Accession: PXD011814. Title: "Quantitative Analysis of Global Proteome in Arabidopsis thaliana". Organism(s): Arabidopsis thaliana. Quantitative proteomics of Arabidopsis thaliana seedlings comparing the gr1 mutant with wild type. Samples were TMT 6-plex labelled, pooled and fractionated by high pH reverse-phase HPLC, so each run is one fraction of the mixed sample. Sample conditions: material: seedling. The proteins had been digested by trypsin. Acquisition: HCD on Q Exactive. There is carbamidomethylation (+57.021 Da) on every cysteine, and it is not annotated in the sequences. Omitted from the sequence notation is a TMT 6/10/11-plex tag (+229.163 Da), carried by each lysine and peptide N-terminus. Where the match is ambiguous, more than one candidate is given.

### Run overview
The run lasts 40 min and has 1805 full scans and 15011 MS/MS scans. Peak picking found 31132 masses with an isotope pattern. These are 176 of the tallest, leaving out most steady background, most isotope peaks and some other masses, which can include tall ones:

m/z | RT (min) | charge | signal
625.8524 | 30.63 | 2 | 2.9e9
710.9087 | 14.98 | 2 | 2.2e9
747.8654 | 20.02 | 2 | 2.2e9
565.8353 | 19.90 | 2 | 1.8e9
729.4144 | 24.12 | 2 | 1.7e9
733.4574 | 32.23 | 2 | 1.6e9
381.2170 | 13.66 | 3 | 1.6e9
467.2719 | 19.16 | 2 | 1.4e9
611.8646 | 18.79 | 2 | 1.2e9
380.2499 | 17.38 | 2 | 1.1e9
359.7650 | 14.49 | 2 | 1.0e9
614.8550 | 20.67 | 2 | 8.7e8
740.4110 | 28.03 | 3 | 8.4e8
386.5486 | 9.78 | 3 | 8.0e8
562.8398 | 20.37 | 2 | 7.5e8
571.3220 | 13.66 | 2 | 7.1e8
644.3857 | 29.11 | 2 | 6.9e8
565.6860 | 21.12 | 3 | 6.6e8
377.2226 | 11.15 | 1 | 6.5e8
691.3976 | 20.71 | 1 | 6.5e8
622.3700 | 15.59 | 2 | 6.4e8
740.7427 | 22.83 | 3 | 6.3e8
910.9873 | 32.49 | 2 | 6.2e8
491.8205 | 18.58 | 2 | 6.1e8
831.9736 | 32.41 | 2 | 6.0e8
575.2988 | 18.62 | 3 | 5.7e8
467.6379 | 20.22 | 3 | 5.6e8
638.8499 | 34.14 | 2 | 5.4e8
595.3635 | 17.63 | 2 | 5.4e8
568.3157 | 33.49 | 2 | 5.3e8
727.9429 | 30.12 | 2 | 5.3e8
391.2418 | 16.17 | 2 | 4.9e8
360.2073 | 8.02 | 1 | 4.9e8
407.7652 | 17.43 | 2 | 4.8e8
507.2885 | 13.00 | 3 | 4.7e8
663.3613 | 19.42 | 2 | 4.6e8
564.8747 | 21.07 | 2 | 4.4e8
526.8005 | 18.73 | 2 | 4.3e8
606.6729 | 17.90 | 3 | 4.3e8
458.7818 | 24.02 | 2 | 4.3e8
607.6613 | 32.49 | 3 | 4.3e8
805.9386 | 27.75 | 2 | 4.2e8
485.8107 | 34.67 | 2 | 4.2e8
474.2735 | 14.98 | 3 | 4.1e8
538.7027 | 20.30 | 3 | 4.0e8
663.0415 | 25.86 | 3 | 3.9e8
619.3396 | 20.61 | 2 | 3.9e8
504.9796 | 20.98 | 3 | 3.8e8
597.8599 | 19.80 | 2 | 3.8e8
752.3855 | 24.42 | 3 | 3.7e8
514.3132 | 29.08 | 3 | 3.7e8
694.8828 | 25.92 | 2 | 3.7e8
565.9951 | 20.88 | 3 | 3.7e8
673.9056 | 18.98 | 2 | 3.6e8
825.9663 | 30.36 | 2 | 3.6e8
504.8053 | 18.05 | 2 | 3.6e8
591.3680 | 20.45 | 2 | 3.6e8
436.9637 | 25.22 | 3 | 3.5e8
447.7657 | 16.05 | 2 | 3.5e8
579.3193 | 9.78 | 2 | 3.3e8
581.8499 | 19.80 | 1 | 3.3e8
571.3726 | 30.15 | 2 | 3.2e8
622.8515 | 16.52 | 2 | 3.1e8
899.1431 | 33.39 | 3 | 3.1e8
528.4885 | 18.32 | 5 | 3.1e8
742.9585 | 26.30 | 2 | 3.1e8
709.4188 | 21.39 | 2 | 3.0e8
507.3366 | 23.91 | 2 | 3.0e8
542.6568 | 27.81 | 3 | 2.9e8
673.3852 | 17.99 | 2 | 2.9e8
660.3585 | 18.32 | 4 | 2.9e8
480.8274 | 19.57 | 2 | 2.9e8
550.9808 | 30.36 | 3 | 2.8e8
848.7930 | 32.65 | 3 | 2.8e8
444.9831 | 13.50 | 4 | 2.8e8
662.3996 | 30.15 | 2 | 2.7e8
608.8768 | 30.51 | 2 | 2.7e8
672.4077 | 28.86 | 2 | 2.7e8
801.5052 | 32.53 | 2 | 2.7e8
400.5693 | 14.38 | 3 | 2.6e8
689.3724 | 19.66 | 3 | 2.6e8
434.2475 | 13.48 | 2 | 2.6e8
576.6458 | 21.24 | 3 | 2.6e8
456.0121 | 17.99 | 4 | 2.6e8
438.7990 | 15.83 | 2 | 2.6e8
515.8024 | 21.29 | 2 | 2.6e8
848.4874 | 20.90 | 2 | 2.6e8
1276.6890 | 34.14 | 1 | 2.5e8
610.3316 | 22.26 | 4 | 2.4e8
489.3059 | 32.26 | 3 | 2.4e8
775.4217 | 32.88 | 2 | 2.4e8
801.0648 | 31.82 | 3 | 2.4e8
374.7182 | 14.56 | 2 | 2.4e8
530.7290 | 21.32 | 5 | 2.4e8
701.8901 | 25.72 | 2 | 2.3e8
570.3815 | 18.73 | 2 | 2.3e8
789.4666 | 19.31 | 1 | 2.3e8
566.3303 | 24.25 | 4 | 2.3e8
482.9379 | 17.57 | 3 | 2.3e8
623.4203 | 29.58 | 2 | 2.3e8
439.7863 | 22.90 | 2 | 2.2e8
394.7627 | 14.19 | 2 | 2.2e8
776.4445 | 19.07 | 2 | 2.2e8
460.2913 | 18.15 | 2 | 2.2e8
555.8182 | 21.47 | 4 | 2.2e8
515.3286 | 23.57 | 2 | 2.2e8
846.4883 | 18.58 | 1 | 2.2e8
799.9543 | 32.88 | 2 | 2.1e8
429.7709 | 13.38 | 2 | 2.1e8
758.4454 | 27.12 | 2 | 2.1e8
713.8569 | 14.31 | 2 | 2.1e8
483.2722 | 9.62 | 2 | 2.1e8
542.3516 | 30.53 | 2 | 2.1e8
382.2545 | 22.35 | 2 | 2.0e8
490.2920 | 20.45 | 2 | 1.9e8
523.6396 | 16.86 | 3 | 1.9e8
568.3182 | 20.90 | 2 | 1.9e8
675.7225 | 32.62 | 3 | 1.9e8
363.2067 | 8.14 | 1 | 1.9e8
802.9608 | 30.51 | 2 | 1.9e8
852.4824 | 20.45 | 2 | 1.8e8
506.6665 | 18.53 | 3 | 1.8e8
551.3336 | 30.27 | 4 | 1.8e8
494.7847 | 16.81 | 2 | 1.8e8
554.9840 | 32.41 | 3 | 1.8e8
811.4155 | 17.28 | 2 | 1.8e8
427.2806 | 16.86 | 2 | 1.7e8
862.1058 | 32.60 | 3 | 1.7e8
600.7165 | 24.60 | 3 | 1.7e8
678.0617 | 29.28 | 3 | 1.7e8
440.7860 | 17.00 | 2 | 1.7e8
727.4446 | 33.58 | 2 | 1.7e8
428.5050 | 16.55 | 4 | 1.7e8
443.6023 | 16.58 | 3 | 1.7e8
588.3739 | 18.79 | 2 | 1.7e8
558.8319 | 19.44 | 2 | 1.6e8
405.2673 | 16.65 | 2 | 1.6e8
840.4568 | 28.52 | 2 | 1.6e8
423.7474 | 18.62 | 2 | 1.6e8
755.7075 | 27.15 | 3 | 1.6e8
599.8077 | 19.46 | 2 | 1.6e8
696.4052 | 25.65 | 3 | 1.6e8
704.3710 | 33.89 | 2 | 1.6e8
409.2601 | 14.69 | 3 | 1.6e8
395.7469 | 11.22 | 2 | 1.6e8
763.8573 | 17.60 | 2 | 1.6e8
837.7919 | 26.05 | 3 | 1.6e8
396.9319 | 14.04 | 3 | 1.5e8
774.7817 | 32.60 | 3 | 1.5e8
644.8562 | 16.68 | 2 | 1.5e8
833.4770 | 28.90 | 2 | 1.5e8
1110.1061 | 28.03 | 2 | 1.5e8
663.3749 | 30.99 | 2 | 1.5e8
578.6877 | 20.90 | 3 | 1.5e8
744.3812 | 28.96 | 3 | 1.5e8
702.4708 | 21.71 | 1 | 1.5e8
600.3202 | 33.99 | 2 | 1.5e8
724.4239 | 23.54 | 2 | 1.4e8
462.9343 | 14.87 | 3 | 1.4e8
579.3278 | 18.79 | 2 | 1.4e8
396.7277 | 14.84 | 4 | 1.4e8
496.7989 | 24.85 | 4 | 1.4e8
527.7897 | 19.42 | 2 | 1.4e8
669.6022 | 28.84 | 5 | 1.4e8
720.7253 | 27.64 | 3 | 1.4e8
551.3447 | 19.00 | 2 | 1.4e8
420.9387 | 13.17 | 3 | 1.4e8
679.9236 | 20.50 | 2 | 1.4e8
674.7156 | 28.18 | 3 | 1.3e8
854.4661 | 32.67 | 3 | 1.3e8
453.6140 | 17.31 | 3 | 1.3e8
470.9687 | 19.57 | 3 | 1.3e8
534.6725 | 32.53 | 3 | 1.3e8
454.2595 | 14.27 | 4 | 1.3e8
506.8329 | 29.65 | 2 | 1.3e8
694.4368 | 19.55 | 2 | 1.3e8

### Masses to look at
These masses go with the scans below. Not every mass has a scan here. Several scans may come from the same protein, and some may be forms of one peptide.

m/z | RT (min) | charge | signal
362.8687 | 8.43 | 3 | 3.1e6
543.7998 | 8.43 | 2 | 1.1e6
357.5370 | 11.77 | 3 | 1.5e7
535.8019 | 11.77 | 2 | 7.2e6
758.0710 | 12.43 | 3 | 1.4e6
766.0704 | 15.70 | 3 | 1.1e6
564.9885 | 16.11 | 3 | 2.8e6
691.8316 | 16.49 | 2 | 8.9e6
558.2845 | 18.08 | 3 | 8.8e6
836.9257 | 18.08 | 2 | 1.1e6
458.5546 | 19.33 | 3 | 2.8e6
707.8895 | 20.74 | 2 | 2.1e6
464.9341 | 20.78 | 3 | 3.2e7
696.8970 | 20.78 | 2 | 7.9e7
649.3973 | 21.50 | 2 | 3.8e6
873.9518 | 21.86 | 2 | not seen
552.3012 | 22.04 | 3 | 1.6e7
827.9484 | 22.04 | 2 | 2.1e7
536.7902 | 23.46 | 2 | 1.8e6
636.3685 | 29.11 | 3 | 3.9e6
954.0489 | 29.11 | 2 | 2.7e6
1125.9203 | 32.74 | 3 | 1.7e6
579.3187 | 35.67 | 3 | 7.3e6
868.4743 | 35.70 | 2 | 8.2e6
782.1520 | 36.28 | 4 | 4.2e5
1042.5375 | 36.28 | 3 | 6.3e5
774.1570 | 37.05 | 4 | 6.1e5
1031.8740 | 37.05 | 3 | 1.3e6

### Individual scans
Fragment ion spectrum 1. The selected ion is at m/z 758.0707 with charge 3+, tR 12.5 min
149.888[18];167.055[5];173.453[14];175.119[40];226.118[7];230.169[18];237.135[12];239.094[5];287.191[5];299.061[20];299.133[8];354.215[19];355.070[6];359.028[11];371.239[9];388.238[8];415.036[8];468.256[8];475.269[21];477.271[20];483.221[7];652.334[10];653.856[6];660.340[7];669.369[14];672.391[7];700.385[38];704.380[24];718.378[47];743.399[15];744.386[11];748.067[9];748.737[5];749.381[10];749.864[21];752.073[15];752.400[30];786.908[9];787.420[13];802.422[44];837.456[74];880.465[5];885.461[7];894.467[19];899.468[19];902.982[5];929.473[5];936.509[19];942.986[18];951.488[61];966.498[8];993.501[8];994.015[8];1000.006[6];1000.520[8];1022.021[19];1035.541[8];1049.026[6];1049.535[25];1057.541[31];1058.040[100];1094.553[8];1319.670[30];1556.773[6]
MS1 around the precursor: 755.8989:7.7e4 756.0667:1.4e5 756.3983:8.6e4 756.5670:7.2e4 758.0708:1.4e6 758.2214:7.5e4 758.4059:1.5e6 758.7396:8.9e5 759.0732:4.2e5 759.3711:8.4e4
Labelled peaks: y1+ = 175.12, PQ internal = 226.12, tag ion = 230.17, b1+ = 287.19, PSN internal = 299.13, y3-NH3+ = 354.22, y3+ = 371.24, b2+ = 388.24, y4-NH3+ = 468.26, b3+ = 475.27, b7++ = 477.27, PQQE internal = 483.22, y6-NH3+ = 652.33, b10++ = 653.86, y12++ = 660.34, y6+ = 669.37, a5+ = 672.39, b5+ = 700.39, PQPRPQ internal = 704.38, b11++ = 718.38, precursor-H2O+++ = 752.07, precursor-NH3+++ = 752.40, y14++ = 786.91, b13++ = 802.42, y8+ = 837.46, b15-H2O++ = 885.46, b15++ = 894.47, y16++ = 899.47, b7-NH3+ = 936.51, y17++ = 942.99, b16++ = 951.49, y9+ = 966.50, y18++ = 993.50, b17++ = 1000.01, b18++ = 1049.54, y10+ = 1094.55, y12+ = 1319.67
Top hit: GTSPQPRPQQEPAPSNPVR
How sure: almost certain, 99%
Protein: Phototropin-1 (PHOT1, O48963)

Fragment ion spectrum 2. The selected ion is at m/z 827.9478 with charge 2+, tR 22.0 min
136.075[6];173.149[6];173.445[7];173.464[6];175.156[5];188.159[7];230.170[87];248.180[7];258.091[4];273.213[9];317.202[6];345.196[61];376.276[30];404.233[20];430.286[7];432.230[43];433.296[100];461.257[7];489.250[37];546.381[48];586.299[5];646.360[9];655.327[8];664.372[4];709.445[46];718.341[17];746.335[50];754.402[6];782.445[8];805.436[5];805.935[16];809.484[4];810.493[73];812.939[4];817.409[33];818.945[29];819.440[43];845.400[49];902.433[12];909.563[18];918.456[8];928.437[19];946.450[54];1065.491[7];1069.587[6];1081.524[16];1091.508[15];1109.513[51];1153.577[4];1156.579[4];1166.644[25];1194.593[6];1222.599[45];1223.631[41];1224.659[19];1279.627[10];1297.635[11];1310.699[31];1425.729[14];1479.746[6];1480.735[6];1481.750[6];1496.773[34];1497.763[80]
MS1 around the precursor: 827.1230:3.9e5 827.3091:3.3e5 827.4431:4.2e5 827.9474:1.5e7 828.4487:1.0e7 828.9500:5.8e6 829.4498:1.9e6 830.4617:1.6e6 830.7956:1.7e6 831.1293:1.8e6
Labelled peaks: Imm-Y = 136.08, tag ion = 230.17, PC internal = 258.09, a1+ = 317.20, b1+ = 345.20, y1+ = 376.28, a2+ = 404.23, b2+ = 432.23, y2+ = 433.30, a3+ = 461.26, b3+ = 489.25, y3+ = 546.38, b4+ = 586.30, y4+ = 709.45, a5+ = 718.34, b5+ = 746.34, y5+ = 810.49, a6+ = 817.41, precursor-H2O++ = 818.95, precursor-NH3++ = 819.44, b6+ = 845.40, y6+ = 909.56, a7+ = 918.46, b7-H2O+ = 928.44, b7+ = 946.45, y7+ = 1069.59, a8+ = 1081.52, b8-H2O+ = 1091.51, b8+ = 1109.51, y8+ = 1166.64, b9+ = 1222.60, b10+ = 1279.63, y10+ = 1310.70
Top hit: DSGPCVTYIGK
How sure: almost certain, 99%
Protein: 6-phosphogluconate dehydrogenase, decarboxylating 2 (PGD2, Q9FWA3)

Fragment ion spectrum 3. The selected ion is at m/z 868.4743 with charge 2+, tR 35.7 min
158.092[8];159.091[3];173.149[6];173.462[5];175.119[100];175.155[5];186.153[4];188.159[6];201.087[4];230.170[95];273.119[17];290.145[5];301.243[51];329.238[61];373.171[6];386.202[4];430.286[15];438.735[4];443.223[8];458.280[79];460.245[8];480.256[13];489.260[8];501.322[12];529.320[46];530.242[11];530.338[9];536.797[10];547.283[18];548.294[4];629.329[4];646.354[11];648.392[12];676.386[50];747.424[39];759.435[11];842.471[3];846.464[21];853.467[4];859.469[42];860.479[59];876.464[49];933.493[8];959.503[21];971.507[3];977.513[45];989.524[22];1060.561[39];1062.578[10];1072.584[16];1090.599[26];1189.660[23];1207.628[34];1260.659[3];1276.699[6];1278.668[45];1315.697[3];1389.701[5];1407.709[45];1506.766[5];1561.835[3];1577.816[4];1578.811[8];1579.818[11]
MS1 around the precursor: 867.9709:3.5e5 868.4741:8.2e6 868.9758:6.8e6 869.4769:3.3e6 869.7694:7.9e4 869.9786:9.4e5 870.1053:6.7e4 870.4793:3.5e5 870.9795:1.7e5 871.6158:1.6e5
Labelled peaks: y1-NH3+ = 158.09, y1+ = 175.12, EA internal = 201.09, tag ion = 230.17, y2-NH3+ = 273.12, y2+ = 290.15, a1+ = 301.24, b1+ = 329.24, SGLD internal = 373.17, y3-NH3+ = 386.20, a2+ = 430.29, y4-NH3+ = 443.22, b2+ = 458.28, a3+ = 501.32, b3+ = 529.32, y5+ = 547.28, y6-NH3+ = 629.33, y6+ = 646.35, a4+ = 648.39, b4+ = 676.39, b5+ = 747.42, y7+ = 759.44, y8-H2O+ = 842.47, precursor-H2O++ = 859.47, y8+ = 860.48, b6+ = 876.46, b7-H2O+ = 959.50, y9-H2O+ = 971.51, b7+ = 977.51, y9+ = 989.52, y10+ = 1060.56, b8-H2O+ = 1072.58, b8+ = 1090.60, b9+ = 1189.66, y11+ = 1207.63, y12-H2O+ = 1260.66, b10+ = 1276.70, y12+ = 1278.67, b11-H2O+ = 1315.70, y13-H2O+ = 1389.70, y13+ = 1407.71, b13+ = 1561.84
Top hit: VEAFAETLVSGLDR
How sure: almost certain, 99%
Protein: PsbP domain-containing protein 3, chloroplastic (PPD3, Q9S720)

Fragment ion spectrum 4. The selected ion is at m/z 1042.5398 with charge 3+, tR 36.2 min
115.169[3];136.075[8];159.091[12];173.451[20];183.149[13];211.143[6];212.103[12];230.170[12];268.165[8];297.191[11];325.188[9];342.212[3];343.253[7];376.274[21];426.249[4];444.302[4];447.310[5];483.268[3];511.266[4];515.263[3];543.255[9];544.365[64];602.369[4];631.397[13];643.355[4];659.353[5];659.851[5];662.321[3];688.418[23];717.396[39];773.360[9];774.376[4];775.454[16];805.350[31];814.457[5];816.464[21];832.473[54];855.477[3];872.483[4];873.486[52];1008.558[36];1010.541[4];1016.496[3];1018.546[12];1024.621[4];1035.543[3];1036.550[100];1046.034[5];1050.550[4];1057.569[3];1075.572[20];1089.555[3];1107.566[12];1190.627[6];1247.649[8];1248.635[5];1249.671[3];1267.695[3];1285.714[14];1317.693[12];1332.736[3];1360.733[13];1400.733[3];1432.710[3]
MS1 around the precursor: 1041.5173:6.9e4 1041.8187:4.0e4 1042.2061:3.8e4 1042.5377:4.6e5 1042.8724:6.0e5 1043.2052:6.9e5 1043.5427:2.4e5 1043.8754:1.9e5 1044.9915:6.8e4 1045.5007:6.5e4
Labelled peaks: Imm-Y = 136.08, Imm-W = 159.09, PL-CO internal = 183.15, PL internal = 211.14, PGG internal = 212.10, tag ion = 230.17, PLG internal = 268.17, PGGL internal = 325.19, b1+ = 343.25, y1+ = 376.27, b2+ = 444.30, y2+ = 447.31, PLGWG internal = 511.27, PGGLW[Dioxidation] internal = 543.26, y3+ = 544.37, b4+ = 602.37, y4+ = 631.40, y11++ = 643.36, y5+ = 688.42, b5+ = 717.40, y6+ = 775.45, y7-H2O+ = 814.46, b6+ = 816.46, y7+ = 832.47, b7-H2O+ = 855.48, b7+ = 873.49, a8+ = 1008.56, y8+ = 1018.55, b8+ = 1036.55, y9-H2O+ = 1057.57, y9+ = 1075.57, b10+ = 1190.63, b11+ = 1247.65, y11-H2O+ = 1267.70, y11+ = 1285.71, a12+ = 1332.74, b12+ = 1360.73, y12+ = 1400.73
Top hit: LTGTDVGYPGGLW[Dioxidation]FDPLGWGSGSPAK
How sure: highly likely, 85%
Protein: Photosystem I chlorophyll a/b-binding protein 2, chloroplastic (LHCA2, Q9SYW8)

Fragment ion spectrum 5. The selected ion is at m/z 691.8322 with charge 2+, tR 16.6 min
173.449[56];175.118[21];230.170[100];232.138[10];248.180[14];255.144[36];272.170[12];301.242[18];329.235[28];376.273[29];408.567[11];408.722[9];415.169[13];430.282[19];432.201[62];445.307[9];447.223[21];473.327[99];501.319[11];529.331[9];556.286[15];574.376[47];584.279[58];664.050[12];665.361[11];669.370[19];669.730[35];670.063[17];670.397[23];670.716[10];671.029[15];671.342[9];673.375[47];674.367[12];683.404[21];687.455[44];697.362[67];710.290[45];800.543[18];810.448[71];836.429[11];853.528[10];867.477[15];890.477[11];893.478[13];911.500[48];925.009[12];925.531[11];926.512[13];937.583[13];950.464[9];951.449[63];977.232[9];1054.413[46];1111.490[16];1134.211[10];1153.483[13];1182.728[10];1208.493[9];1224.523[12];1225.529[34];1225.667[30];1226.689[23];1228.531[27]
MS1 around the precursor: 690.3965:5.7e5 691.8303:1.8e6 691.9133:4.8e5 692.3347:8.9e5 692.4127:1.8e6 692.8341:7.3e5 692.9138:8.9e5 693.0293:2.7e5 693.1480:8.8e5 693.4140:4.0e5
Labelled peaks: y1+ = 175.12, tag ion = 230.17, y2-NH3+ = 255.14, y2+ = 272.17, a1+ = 301.24, b1+ = 329.24, y3-NH3+ = 415.17, b2+ = 430.28, y3+ = 432.20, a3+ = 473.33, b3+ = 501.32, b5+ = 673.38, y5+ = 710.29, b6+ = 836.43, b7+ = 951.45, y9+ = 1054.41, b8+ = 1111.49
Top hit: VTAGDYDCPR
How sure: almost certain, 99%
Protein: hypothetical protein (AT9943_LOCUS8707, A0A7G2EDV1)
Likely co-fragmented peptide: GCHLITPK, charge 2, m/z 692.41; its peaks: y1+ = 376.27, y3+ = 574.38, b3+ = 584.28, y4+ = 687.46, b4+ = 697.36, y5+ = 800.54, b5+ = 810.45

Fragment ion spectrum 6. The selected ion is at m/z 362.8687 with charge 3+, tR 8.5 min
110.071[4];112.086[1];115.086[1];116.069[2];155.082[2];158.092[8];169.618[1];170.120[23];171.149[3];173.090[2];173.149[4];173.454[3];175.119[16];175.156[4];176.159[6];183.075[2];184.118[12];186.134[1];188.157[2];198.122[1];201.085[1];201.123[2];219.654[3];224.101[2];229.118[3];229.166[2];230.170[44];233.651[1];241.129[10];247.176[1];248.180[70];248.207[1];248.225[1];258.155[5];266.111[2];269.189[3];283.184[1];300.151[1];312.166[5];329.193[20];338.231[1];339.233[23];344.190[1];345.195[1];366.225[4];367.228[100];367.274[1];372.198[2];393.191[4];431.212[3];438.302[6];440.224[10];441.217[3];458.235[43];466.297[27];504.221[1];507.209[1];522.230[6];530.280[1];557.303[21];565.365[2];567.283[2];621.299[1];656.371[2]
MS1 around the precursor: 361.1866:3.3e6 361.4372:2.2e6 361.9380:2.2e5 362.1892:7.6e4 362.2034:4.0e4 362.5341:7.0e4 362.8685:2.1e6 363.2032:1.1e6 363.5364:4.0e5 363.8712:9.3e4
Labelled peaks: Imm-H = 110.07, Imm-R-NH3 = 112.09, y1-NH3+ = 158.09, y1+ = 175.12, b1++ = 184.12, tag ion = 230.17, b2++ = 233.65, y2-CH4SO+ = 258.16, b3++ = 283.18, y3-CH4SO+ = 329.19, a1+ = 339.23, b1+ = 367.23, y3+ = 393.19, a2+ = 438.30, y4-CH4SO+ = 458.24, b2+ = 466.30, y4-H2O+ = 504.22, y4+ = 522.23, y5-CH4SO+ = 557.30, b3+ = 565.37, y5+ = 621.30, y6-CH4SO+ = 656.37
Top hit: HVVEAM[Oxidation]R
How sure: almost certain, 98%
Protein: At1g63610 (F24D7.19, Q9CAC8)

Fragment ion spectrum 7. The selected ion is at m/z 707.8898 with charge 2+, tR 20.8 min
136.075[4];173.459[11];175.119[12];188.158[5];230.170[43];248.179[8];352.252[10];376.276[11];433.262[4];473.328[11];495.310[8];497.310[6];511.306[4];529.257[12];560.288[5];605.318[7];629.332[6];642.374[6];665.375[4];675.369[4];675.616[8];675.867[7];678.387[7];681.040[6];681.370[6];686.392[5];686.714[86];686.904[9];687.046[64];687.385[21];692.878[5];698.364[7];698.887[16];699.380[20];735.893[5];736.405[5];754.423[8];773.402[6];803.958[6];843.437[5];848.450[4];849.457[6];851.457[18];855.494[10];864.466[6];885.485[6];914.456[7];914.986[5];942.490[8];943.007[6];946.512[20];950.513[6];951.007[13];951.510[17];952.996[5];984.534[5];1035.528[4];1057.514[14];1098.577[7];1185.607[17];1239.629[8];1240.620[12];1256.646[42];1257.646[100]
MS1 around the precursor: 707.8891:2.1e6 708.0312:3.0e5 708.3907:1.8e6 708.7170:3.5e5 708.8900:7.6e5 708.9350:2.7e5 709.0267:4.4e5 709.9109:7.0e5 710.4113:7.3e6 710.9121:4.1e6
Labelled peaks: -
Top hit: no reliable match

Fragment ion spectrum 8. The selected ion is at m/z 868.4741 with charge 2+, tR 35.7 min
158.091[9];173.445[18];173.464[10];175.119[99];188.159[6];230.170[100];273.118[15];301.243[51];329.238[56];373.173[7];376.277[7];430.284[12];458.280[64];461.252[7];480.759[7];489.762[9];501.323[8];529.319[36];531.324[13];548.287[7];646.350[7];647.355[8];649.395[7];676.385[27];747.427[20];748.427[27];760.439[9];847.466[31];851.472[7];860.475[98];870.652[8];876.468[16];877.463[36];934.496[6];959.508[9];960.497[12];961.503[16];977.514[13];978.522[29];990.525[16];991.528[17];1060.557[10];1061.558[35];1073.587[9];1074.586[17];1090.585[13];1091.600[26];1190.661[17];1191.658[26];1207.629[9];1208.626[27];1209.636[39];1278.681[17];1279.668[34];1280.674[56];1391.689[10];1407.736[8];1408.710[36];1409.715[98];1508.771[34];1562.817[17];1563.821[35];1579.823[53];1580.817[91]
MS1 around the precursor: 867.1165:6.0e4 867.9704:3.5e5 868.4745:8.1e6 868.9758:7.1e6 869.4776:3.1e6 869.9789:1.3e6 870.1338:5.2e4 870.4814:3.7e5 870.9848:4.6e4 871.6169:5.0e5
The same precursor as scan 3 and at about the same time. Shared peaks include that scan's b8+, y1+, y6+, y8+, y10+, y11+, y12+ and y13+.
Labelled peaks: y1-NH3+ = 158.09, y1+ = 175.12, tag ion = 230.17, y2-NH3+ = 273.12, a1+ = 301.24, b1+ = 329.24, SGLD internal = 373.17, a2+ = 430.28, b2+ = 458.28, a3+ = 501.32, b3+ = 529.32, y6+ = 646.35, b4+ = 676.39, b5+ = 747.43, y8+ = 860.48, b6+ = 876.47, b7-H2O+ = 959.51, b7+ = 977.51, y10+ = 1060.56, b8+ = 1090.59, y11+ = 1207.63, y12+ = 1278.68, y13+ = 1407.74
Top hit: VEAFAETLVSGLDR
How sure: almost certain, 99%
Protein: PsbP domain-containing protein 3, chloroplastic (PPD3, Q9S720)

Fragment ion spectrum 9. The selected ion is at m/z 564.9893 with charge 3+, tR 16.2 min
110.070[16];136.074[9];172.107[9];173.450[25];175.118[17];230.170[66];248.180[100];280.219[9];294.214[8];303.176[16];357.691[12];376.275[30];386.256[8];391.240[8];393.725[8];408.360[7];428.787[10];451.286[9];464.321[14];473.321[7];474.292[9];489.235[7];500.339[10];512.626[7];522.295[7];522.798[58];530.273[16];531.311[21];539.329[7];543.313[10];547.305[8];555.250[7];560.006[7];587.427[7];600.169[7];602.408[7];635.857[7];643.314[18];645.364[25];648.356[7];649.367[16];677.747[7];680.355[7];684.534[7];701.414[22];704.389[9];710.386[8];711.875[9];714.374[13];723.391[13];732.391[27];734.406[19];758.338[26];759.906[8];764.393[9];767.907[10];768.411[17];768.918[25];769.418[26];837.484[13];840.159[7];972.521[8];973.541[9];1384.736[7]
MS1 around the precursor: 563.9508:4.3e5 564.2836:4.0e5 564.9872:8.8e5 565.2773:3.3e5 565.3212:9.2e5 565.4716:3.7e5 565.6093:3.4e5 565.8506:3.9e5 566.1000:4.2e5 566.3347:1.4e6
Labelled peaks: -
Top hit: not identified

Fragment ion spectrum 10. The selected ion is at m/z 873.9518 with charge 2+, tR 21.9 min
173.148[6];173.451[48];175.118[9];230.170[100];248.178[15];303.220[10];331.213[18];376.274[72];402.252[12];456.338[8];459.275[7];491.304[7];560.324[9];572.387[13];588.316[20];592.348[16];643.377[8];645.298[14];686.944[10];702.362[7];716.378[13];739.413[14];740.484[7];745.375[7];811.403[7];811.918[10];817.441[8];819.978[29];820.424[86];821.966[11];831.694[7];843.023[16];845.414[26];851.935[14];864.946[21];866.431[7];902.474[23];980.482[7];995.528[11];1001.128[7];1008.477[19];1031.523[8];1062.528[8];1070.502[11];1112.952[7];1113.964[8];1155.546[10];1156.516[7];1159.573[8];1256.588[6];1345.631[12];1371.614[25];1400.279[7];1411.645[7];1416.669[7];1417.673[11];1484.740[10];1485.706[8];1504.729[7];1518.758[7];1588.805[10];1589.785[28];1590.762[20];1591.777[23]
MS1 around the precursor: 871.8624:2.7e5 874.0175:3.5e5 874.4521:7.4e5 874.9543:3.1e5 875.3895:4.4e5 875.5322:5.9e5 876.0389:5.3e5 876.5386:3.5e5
Labelled peaks: tag ion = 230.17, a1+ = 303.22, b1+ = 331.21, y1+ = 376.27, b2+ = 402.25, b3+ = 459.28, y2+ = 491.30, a4+ = 560.32, b4+ = 588.32, y3+ = 592.35, b5+ = 716.38, y4+ = 739.41, b6+ = 845.41, precursor-H2O++ = 864.95, y5+ = 902.47, a7+ = 980.48, b7+ = 1008.48, y6+ = 1031.52, b8+ = 1155.55, y7+ = 1159.57, b9+ = 1256.59, y9+ = 1345.63, b10+ = 1371.61, y10+ = 1416.67, y10+ isotope = 1417.67
Top hit: TAGEQEYFTDK
How sure: almost certain, 99%
Protein: Photosystem I chlorophyll a/b-binding protein 2, chloroplastic (LHCA2, Q9SYW8)

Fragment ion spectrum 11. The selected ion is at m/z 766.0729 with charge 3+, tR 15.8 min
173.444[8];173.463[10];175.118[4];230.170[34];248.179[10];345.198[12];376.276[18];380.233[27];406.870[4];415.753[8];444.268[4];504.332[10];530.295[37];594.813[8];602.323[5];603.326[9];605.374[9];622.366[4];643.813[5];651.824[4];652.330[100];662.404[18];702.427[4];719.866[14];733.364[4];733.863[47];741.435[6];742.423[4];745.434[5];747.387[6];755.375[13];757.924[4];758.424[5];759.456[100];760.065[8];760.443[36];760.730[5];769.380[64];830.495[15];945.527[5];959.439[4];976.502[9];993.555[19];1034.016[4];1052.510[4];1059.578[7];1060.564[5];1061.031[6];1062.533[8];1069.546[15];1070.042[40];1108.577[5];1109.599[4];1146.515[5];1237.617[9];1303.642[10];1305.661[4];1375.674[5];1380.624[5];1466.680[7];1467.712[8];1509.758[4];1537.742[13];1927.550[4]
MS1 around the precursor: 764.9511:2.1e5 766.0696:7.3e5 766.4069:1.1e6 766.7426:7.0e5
Labelled peaks: tag ion = 230.17, b1+ = 345.20, y1+ = 376.28, y5++ = 380.23, b3++ = 415.75, b4++ = 444.27, y2+ = 504.33, b6++ = 530.30, b7++ = 594.81, y3+ = 605.37, b8-NH3++ = 643.81, b8++ = 652.33, y4+ = 662.40, b9++ = 733.86, y5-H2O+ = 741.44, y5-NH3+ = 742.42, y5+ = 759.46, precursor-H2O+++ = 760.07, b10++ = 769.38, y6+ = 830.50, y14++ = 976.50, y7+ = 993.56, b6+ = 1059.58, y8+ = 1108.58, y9+ = 1237.62, b8+ = 1303.64, y12+ = 1466.68, a10+ = 1509.76, b10+ = 1537.74
Top hit: DQKGGDEDYAPGTQK
How sure: almost certain, 99%
Protein: At1g63610 (F24D7.19, Q9CAC8)

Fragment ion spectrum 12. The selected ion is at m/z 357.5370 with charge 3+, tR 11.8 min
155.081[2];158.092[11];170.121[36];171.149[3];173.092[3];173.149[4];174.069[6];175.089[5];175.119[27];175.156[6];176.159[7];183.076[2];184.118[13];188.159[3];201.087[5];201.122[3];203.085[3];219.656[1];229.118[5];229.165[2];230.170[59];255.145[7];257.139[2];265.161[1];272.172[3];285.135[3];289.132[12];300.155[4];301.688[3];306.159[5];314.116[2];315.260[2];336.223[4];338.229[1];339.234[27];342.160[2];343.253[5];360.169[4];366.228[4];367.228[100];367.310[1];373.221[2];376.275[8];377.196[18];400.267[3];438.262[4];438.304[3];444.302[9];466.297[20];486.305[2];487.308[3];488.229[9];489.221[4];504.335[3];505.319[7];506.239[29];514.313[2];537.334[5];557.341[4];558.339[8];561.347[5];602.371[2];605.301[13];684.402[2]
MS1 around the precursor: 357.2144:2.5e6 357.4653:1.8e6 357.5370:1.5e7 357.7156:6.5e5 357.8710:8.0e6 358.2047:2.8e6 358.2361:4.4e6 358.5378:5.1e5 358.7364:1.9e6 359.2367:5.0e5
Compared with scan 6, this peptide measures about 16.00 Da lighter. Recurring here: scan 6's b1+, b1++, b2+ and y1+. Shifted by that mass: that scan's y3+ to 377.20, y4+ to 506.24, y5+ to 605.30.
Labelled peaks: y1-NH3+ = 158.09, EA-CO internal = 173.09, AM-CO internal = 175.09, y1+ = 175.12, EA-H2O internal = 183.08, b1++ = 184.12, EA internal = 201.09, VE-CO internal = 201.12, AM internal = 203.09, VE internal = 229.12, tag ion = 230.17, y2-NH3+ = 289.13, VEA internal = 300.16, y2+ = 306.16, a1+ = 339.23, y3-NH3+ = 360.17, b1+ = 367.23, y3+ = 377.20, a2+ = 438.30, b2+ = 466.30, y4-H2O+ = 488.23, y4+ = 506.24, y5+ = 605.30
Top hit: HVVEAMR
How sure: almost certain, 99%
Protein: At1g63610 (F24D7.19, Q9CAC8)

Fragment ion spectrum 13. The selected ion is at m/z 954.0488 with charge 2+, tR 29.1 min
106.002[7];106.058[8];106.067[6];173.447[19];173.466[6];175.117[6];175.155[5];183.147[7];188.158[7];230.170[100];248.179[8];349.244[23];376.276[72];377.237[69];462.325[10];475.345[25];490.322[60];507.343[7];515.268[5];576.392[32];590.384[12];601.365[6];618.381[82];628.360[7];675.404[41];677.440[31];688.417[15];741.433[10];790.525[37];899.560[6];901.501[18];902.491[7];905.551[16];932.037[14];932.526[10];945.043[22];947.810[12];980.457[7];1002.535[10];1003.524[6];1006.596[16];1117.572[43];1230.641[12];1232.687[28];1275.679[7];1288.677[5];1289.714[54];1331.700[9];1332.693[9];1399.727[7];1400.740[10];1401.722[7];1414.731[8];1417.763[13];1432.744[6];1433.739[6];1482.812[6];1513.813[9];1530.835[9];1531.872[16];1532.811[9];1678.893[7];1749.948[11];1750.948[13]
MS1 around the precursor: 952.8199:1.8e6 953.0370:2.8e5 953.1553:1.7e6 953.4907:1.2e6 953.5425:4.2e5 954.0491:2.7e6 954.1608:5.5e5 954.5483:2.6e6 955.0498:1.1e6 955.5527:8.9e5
Labelled peaks: tag ion = 230.17, a1+ = 349.24, y1+ = 376.28, b1+ = 377.24, a2+ = 462.33, y2+ = 475.35, b2+ = 490.32, y3+ = 576.39, a3+ = 590.38, b3+ = 618.38, b4+ = 675.40, y4+ = 677.44, y5+ = 790.53, b6+ = 901.50, y6+ = 905.55, precursor-H2O++ = 945.04, b7+ = 1002.54, y7+ = 1006.60, b8+ = 1117.57, b9+ = 1230.64, y9+ = 1232.69, y10+ = 1289.71, b10+ = 1331.70, b10+ isotope = 1332.69, y11-NH3+ = 1400.74, b11-H2O+ = 1414.73, y11+ = 1417.76, b11+ = 1432.74, b11+ isotope = 1433.74, b12-H2O+ = 1513.81, y12+ = 1530.84
Top hit: FLQGPETDLTTVK
How sure: almost certain, 99%
Protein: Phototropin-1 (PHOT1, O48963)

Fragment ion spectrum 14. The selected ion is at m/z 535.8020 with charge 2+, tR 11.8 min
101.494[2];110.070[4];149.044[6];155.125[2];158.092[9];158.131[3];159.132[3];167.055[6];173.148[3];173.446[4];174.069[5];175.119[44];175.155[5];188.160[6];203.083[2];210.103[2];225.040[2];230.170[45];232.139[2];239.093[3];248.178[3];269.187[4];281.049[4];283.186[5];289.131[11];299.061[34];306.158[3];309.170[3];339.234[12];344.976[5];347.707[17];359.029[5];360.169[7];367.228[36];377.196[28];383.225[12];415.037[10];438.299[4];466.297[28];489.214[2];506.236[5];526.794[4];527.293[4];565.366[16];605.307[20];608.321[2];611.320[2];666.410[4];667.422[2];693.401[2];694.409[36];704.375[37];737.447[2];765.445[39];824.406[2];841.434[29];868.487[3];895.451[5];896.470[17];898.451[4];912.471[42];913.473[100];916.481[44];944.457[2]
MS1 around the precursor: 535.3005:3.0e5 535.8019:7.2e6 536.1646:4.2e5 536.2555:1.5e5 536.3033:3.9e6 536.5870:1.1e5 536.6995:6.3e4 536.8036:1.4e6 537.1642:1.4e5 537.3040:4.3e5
Same neutral mass as scan 12, in a different charge state and at about the same time. The peaks in common include scan 12's b1+, b2+, y1+, y2+, y3+, y4+ and y5+.
Labelled peaks: Imm-H = 110.07, y1-NH3+ = 158.09, y1+ = 175.12, AM internal = 203.08, tag ion = 230.17, y2-NH3+ = 289.13, y2+ = 306.16, a1+ = 339.23, b4++ = 347.71, y3-NH3+ = 360.17, b1+ = 367.23, y3+ = 377.20, b5++ = 383.23, a2+ = 438.30, b2+ = 466.30, y4-NH3+ = 489.21, y4+ = 506.24, precursor-H2O++ = 526.79, precursor-NH3++ = 527.29, b3+ = 565.37, y5+ = 605.31, a4+ = 666.41, b4+ = 694.41, y6+ = 704.38, a5+ = 737.45, b5+ = 765.45
Top hit: HVVEAMR
How sure: almost certain, 99%
Protein: At1g63610 (F24D7.19, Q9CAC8)

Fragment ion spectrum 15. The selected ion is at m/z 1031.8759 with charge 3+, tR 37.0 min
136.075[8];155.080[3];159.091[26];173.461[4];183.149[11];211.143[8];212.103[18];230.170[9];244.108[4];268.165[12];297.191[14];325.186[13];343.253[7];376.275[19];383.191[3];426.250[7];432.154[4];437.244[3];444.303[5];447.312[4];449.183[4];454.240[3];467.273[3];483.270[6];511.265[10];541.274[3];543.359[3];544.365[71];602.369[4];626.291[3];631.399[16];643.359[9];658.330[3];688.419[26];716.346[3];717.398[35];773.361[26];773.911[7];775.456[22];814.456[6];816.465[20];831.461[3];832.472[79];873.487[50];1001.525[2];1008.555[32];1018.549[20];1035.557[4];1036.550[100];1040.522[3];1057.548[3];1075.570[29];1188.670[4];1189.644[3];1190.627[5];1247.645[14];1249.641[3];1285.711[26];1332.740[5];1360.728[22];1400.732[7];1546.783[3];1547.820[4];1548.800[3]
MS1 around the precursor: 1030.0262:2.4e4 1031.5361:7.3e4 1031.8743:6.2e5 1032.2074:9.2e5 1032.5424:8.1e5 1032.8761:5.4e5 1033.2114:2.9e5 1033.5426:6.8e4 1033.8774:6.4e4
Relative to scan 4, the neutral mass is about 31.99 Da lighter. Shared peaks include that scan's y5+, y6+, y7+, y8+, y9+, y11+, y11++ and y12+.
Labelled peaks: Imm-Y = 136.08, PG internal = 155.08, Imm-W = 159.09, PL-CO internal = 183.15, PL internal = 211.14, PGG internal = 212.10, tag ion = 230.17, GW internal = 244.11, PLG internal = 268.17, PGGL internal = 325.19, b1+ = 343.25, y1+ = 376.28, DPLG internal = 383.19, b2+ = 444.30, y2+ = 447.31, WFD internal = 449.18, PGGLW internal = 511.27, y3+ = 544.37, b4+ = 602.37, y4+ = 631.40, y11++ = 643.36, PGGLWF internal = 658.33, y5+ = 688.42, b5+ = 717.40, y6+ = 775.46, y7-H2O+ = 814.46, b6+ = 816.47, y7+ = 832.47, b7+ = 873.49, y8-NH3+ = 1001.53, a8+ = 1008.56, y8+ = 1018.55, b8+ = 1036.55, y9+ = 1075.57, b10+ = 1190.63, b11+ = 1247.65, y11+ = 1285.71, a12+ = 1332.74, b12+ = 1360.73, y12+ = 1400.73
Top hit: LTGTDVGYPGGLWFDPLGWGSGSPAK
How sure: almost certain, 99%
Protein: Photosystem I chlorophyll a/b-binding protein 2, chloroplastic (LHCA2, Q9SYW8)

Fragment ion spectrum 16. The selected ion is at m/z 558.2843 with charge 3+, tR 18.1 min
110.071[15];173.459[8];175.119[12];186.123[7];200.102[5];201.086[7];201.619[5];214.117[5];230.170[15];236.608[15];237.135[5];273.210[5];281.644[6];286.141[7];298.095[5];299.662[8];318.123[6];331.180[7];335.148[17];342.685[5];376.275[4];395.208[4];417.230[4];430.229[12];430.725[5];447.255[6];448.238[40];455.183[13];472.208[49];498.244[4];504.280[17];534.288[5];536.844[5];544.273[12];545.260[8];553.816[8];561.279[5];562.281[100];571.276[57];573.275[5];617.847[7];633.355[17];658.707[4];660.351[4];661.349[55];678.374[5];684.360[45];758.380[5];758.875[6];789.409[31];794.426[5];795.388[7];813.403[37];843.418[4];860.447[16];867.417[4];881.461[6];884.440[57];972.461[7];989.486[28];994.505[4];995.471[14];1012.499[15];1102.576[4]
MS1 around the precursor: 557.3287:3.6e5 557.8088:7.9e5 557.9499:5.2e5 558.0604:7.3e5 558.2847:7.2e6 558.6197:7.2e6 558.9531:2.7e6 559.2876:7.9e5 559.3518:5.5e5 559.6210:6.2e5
Labelled peaks: Imm-H = 110.07, y1+ = 175.12, NV-CO internal = 186.12, QA internal = 200.10, AE internal = 201.09, NV internal = 214.12, tag ion = 230.17, y3++ = 236.61, VH internal = 237.14, y4++ = 286.14, HC internal = 298.10, y2-NH3+ = 318.12, y2+ = 335.15, y5++ = 342.69, b1+ = 448.24, y3-NH3+ = 455.18, y3+ = 472.21, y8-NH3++ = 498.24, a2+ = 534.29, b2-H2O+ = 544.27, b2-NH3+ = 545.26, b2+ = 562.28, y4+ = 571.28, a3+ = 633.36, b3+ = 661.35, y5+ = 684.36, b4+ = 789.41, y6-H2O+ = 795.39, y6+ = 813.40, b5-NH3+ = 843.42, b5+ = 860.45, y7-NH3+ = 867.42, y7+ = 884.44, b6-NH3+ = 972.46, b6+ = 989.49, y8-NH3+ = 995.47, y8+ = 1012.50, b7+ = 1102.58
Top hit: W[Dioxidation]NVQAEIVHCR
How sure: highly likely, 90%
Protein: Photosystem I chlorophyll a/b-binding protein 2, chloroplastic (LHCA2, Q9SYW8)

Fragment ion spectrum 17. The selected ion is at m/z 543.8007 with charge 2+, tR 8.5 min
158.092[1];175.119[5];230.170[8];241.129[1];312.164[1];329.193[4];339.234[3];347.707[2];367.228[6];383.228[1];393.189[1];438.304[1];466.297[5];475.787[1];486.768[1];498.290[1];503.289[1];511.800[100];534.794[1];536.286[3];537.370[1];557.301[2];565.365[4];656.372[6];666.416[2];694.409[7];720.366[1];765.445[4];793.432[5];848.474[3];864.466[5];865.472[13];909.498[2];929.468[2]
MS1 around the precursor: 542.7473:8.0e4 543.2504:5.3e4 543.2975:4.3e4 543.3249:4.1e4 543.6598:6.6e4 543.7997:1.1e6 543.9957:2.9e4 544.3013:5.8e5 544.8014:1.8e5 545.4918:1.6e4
Same neutral mass as scan 6, in a different charge state and at about the same time. The peaks in common include that scan's b1+, b2+, b3+, y1+ and y3+.
Labelled peaks: y1-NH3+ = 158.09, y1+ = 175.12, tag ion = 230.17, y3-CH4SO+ = 329.19, a1+ = 339.23, b4++ = 347.71, b1+ = 367.23, b5++ = 383.23, y3+ = 393.19, a2+ = 438.30, b2+ = 466.30, precursor-CH4SO++ = 511.80, precursor-H2O++ = 534.79, a3+ = 537.37, y5-CH4SO+ = 557.30, b3+ = 565.37, y6-CH4SO+ = 656.37, a4+ = 666.42, b4+ = 694.41, y6+ = 720.37, b5+ = 765.45
Top hit: HVVEAM[Oxidation]R
How sure: almost certain, 99%
Protein: At1g63610 (F24D7.19, Q9CAC8)

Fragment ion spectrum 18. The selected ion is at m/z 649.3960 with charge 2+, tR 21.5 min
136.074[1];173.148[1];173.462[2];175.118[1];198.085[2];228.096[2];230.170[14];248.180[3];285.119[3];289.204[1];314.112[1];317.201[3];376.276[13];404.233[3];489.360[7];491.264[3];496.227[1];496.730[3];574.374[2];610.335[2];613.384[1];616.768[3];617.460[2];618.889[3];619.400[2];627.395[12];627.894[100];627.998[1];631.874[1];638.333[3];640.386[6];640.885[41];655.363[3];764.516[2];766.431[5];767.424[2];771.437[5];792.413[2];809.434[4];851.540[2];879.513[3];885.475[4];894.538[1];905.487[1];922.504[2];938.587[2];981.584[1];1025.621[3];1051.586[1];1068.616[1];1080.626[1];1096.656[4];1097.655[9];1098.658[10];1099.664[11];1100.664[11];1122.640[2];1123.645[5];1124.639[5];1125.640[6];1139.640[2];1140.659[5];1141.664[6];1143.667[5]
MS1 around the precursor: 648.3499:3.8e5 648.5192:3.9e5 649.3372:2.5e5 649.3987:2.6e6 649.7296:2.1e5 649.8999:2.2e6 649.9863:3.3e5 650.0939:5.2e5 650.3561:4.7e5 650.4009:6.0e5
Labelled peaks: -
Top hit: unknown

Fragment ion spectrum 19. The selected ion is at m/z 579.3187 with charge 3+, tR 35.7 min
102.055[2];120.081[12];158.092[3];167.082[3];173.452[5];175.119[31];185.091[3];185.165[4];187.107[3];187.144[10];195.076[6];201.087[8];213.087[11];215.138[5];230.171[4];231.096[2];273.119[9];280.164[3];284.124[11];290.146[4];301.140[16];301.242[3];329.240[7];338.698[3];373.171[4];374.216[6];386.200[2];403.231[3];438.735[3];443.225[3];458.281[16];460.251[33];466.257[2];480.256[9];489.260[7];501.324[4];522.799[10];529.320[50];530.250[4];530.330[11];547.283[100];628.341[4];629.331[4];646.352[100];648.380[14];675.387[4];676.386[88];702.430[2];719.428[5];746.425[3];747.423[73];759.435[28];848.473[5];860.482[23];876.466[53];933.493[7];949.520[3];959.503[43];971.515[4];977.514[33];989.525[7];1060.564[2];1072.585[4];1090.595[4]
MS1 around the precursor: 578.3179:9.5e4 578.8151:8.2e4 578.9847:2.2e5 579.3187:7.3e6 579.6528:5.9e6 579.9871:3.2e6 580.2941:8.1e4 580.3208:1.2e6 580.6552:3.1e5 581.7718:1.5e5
The same neutral mass as scan 3, in a different charge state and at about the same time. The peaks in common include scan 3's y1+, y2+, y5+, y6+, y7+, y8+, y9+ and y10+.
Labelled peaks: Imm-E = 102.06, Imm-F = 120.08, y1-NH3+ = 158.09, y1+ = 175.12, VS internal = 187.11, TL-CO internal = 187.14, EA internal = 201.09, ET-H2O internal = 213.09, TL internal = 215.14, tag ion = 230.17, ET internal = 231.10, y2-NH3+ = 273.12, y2+ = 290.15, a1+ = 301.24, b1+ = 329.24, SGLD internal = 373.17, y3-NH3+ = 386.20, y3+ = 403.23, y4-NH3+ = 443.23, b2+ = 458.28, y4+ = 460.25, a3+ = 501.32, b3+ = 529.32, y5+ = 547.28, y6-H2O+ = 628.34, y6-NH3+ = 629.33, y6+ = 646.35, b4+ = 676.39, a5+ = 719.43, b5+ = 747.42, y7+ = 759.44, a6+ = 848.47, y8+ = 860.48, b6+ = 876.47, a7+ = 949.52, b7-H2O+ = 959.50, y9-H2O+ = 971.52, b7+ = 977.51, y9+ = 989.53, y10+ = 1060.56, b8-H2O+ = 1072.59, b8+ = 1090.60
Top hit: VEAFAETLVSGLDR
How sure: almost certain, 99%
Protein: PsbP domain-containing protein 3, chloroplastic (PPD3, Q9S720)

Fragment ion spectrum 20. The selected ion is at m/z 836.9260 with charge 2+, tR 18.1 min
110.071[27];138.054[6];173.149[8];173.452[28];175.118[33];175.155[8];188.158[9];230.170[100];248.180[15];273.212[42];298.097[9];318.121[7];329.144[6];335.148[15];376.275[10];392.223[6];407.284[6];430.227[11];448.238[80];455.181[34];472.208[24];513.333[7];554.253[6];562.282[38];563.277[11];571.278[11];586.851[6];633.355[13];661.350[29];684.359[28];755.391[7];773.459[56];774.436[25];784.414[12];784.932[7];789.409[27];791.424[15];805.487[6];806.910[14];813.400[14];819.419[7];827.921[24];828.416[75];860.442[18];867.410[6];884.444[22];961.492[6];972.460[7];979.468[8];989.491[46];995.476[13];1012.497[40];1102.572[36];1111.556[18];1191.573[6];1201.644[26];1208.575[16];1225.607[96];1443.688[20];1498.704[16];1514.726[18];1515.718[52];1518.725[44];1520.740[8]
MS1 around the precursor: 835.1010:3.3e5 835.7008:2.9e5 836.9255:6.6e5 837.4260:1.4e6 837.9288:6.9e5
Same neutral mass as scan 16, in a different charge state and at about the same time. Recurring here: that scan's y1+, y2+, y3+, y4+, y5+, y6+, y7+ and y8+.
Labelled peaks: Imm-H = 110.07, y1+ = 175.12, tag ion = 230.17, HC internal = 298.10, y2-NH3+ = 318.12, QAE internal = 329.14, y2+ = 335.15, b1+ = 448.24, y3-NH3+ = 455.18, y3+ = 472.21, y4-NH3+ = 554.25, b2+ = 562.28, y4+ = 571.28, a3+ = 633.36, b3+ = 661.35, y5+ = 684.36, b4+ = 789.41, y6+ = 813.40, precursor-H2O++ = 827.92, precursor-NH3++ = 828.42, b5+ = 860.44, y7-NH3+ = 867.41, y7+ = 884.44, a6+ = 961.49, b6-NH3+ = 972.46, b6+ = 989.49, y8-NH3+ = 995.48, y8+ = 1012.50, b7+ = 1102.57, y9+ = 1111.56, b8+ = 1201.64, y10-NH3+ = 1208.58, y10+ = 1225.61
Top hit: W[Dioxidation]NVQAEIVHCR
How sure: highly likely, 90%
Protein: Photosystem I chlorophyll a/b-binding protein 2, chloroplastic (LHCA2, Q9SYW8)

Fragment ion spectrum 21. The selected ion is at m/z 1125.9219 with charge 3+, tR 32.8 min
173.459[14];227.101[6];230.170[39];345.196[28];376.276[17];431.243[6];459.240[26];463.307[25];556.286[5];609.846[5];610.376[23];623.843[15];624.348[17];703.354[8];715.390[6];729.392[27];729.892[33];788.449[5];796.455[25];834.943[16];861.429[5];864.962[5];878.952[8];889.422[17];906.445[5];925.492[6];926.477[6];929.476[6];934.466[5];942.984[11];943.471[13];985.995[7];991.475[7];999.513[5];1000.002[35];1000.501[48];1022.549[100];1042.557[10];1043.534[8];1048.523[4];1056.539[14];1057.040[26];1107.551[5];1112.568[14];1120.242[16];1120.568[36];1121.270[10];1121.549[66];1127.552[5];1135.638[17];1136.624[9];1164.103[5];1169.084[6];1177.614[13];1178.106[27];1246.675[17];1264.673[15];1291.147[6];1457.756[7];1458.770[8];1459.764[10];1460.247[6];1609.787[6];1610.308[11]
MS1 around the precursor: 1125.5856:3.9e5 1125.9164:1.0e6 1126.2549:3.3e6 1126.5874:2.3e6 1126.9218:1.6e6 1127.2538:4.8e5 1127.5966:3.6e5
Labelled peaks: PE internal = 227.10, tag ion = 230.17, b1+ = 345.20, y1+ = 376.28, a2+ = 431.24, b2+ = 459.24, y2+ = 463.31, b3+ = 556.29, y3+ = 610.38, b7++ = 623.84, b7++ isotope = 624.35, b4+ = 703.35, b9++ = 729.39, b9++ isotope = 729.89, PFGEK internal = 788.45, y4+ = 796.46, b11++ = 834.94, a6+ = 861.43, b6+ = 889.42, y5+ = 925.49, b13-NH3++ = 934.47, b13++ = 942.98, b14-NH3++ = 991.48, b14++ = 1000.00, b14++ isotope = 1000.50, y6+ = 1022.55, b15++ = 1056.54, y16-NH3++ = 1057.04, precursor-NH3+++ = 1120.24, precursor-NH3+++ isotope = 1120.57, y7+ = 1135.64, b17-NH3++ = 1169.08, b17++ = 1177.61, b17++ isotope = 1178.11, b7+ = 1246.68, y8+ = 1264.67, b9+ = 1457.76, b9+ isotope = 1458.77, b9+ 2nd isotope = 1459.76
Top hit: DNPFGEKPNPNSENIELPEWFSK
How sure: almost certain, 99%
Protein: hypothetical protein (AT9943_LOCUS10199, A0A7G2EIM8)

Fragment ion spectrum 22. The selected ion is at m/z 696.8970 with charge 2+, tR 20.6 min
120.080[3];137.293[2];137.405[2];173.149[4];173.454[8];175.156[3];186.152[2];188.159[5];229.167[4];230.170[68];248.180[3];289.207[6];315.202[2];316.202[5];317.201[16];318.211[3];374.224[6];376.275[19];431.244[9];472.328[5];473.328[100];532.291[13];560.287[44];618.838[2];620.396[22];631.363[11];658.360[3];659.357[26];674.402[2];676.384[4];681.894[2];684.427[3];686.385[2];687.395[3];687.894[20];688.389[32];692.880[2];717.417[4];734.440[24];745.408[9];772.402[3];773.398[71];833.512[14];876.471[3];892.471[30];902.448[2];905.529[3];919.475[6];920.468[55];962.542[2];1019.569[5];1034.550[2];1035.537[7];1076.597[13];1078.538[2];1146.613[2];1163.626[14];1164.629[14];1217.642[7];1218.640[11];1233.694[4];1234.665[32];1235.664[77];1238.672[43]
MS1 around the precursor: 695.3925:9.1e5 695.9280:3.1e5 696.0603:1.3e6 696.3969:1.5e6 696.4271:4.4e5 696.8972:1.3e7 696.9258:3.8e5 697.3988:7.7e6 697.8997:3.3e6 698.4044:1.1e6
Labelled peaks: Imm-F = 120.08, tag ion = 230.17, a1+ = 289.21, b1+ = 317.20, b2+ = 374.22, y1+ = 376.28, b3+ = 431.24, y2+ = 473.33, a4+ = 532.29, b4+ = 560.29, y3+ = 620.40, a5+ = 631.36, b5+ = 659.36, precursor-H2O++ = 687.89, precursor-NH3++ = 688.39, y4-NH3+ = 717.42, y4+ = 734.44, a6+ = 745.41, b6+ = 773.40, y5+ = 833.51, a7+ = 892.47, b7-H2O+ = 902.45, b7+ = 920.47, y6+ = 962.54, y7+ = 1019.57, y8+ = 1076.60
Top hit: SGGEVNFPK
How sure: almost certain, 99%
Protein: At3g63160 (OEP6, Q9M1X3)

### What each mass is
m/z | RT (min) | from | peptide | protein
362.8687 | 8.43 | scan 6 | HVVEAM[Oxidation]R | F24D7.19
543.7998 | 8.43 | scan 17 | HVVEAM[Oxidation]R | F24D7.19
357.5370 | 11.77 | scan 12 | HVVEAMR | F24D7.19
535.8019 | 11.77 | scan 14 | HVVEAMR | F24D7.19
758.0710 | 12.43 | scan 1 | GTSPQPRPQQEPAPSNPVR | PHOT1
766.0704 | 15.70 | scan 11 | DQKGGDEDYAPGTQK | F24D7.19
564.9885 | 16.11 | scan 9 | unassigned | -
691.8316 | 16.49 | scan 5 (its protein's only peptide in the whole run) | VTAGDYDCPR | hypothetical protein (A0A7G2EDV1) (rests on one peptide)
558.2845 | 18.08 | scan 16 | W[Dioxidation]NVQAEIVHCR | LHCA2
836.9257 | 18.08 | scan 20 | W[Dioxidation]NVQAEIVHCR | LHCA2
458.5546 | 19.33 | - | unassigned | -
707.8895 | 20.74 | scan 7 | unassigned | -
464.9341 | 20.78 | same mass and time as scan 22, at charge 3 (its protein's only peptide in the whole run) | SGGEVNFPK | OEP6 (rests on one peptide)
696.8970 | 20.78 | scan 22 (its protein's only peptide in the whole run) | SGGEVNFPK | OEP6 (rests on one peptide)
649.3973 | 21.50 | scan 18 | unassigned | -
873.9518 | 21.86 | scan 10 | TAGEQEYFTDK | LHCA2
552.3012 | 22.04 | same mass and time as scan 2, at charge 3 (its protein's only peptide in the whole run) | DSGPCVTYIGK | PGD2 (rests on one peptide)
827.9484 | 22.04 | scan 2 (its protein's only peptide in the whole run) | DSGPCVTYIGK | PGD2 (rests on one peptide)
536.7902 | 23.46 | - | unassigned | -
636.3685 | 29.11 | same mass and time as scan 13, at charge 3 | FLQGPETDLTTVK | PHOT1
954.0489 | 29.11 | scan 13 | FLQGPETDLTTVK | PHOT1
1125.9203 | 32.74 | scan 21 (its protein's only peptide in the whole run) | DNPFGEKPNPNSENIELPEWFSK | hypothetical protein (A0A7G2EIM8) (rests on one peptide)
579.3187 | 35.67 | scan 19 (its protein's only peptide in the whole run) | VEAFAETLVSGLDR | PPD3 (rests on one peptide)
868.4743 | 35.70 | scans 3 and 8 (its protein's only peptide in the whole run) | VEAFAETLVSGLDR | PPD3 (rests on one peptide)
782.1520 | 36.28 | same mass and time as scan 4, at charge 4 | LTGTDVGYPGGLW[Dioxidation]FDPLGWGSGSPAK | LHCA2
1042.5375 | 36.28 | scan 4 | LTGTDVGYPGGLW[Dioxidation]FDPLGWGSGSPAK | LHCA2
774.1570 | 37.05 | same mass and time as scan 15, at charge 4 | LTGTDVGYPGGLWFDPLGWGSGSPAK | LHCA2
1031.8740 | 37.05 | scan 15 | LTGTDVGYPGGLWFDPLGWGSGSPAK | LHCA2

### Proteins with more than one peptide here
- Scans 1 and 13: 2 peptides of Phototropin-1 (PHOT1, O48963). These scans cover residues 56-74 and 514-526 of its 996 residues.
- Scans 4, 10, 15, 16 and 20: 3 peptides of Photosystem I chlorophyll a/b-binding protein 2, chloroplastic (LHCA2, Q9SYW8). These scans cover residues 89-99, 127-137 and 176-201 of its 257 residues.
- Scans 6, 11, 12, 14 and 17: 2 peptides of At1g63610 (F24D7.19, Q9CAC8). These scans cover residues 111-117 and 180-194 of its 340 residues.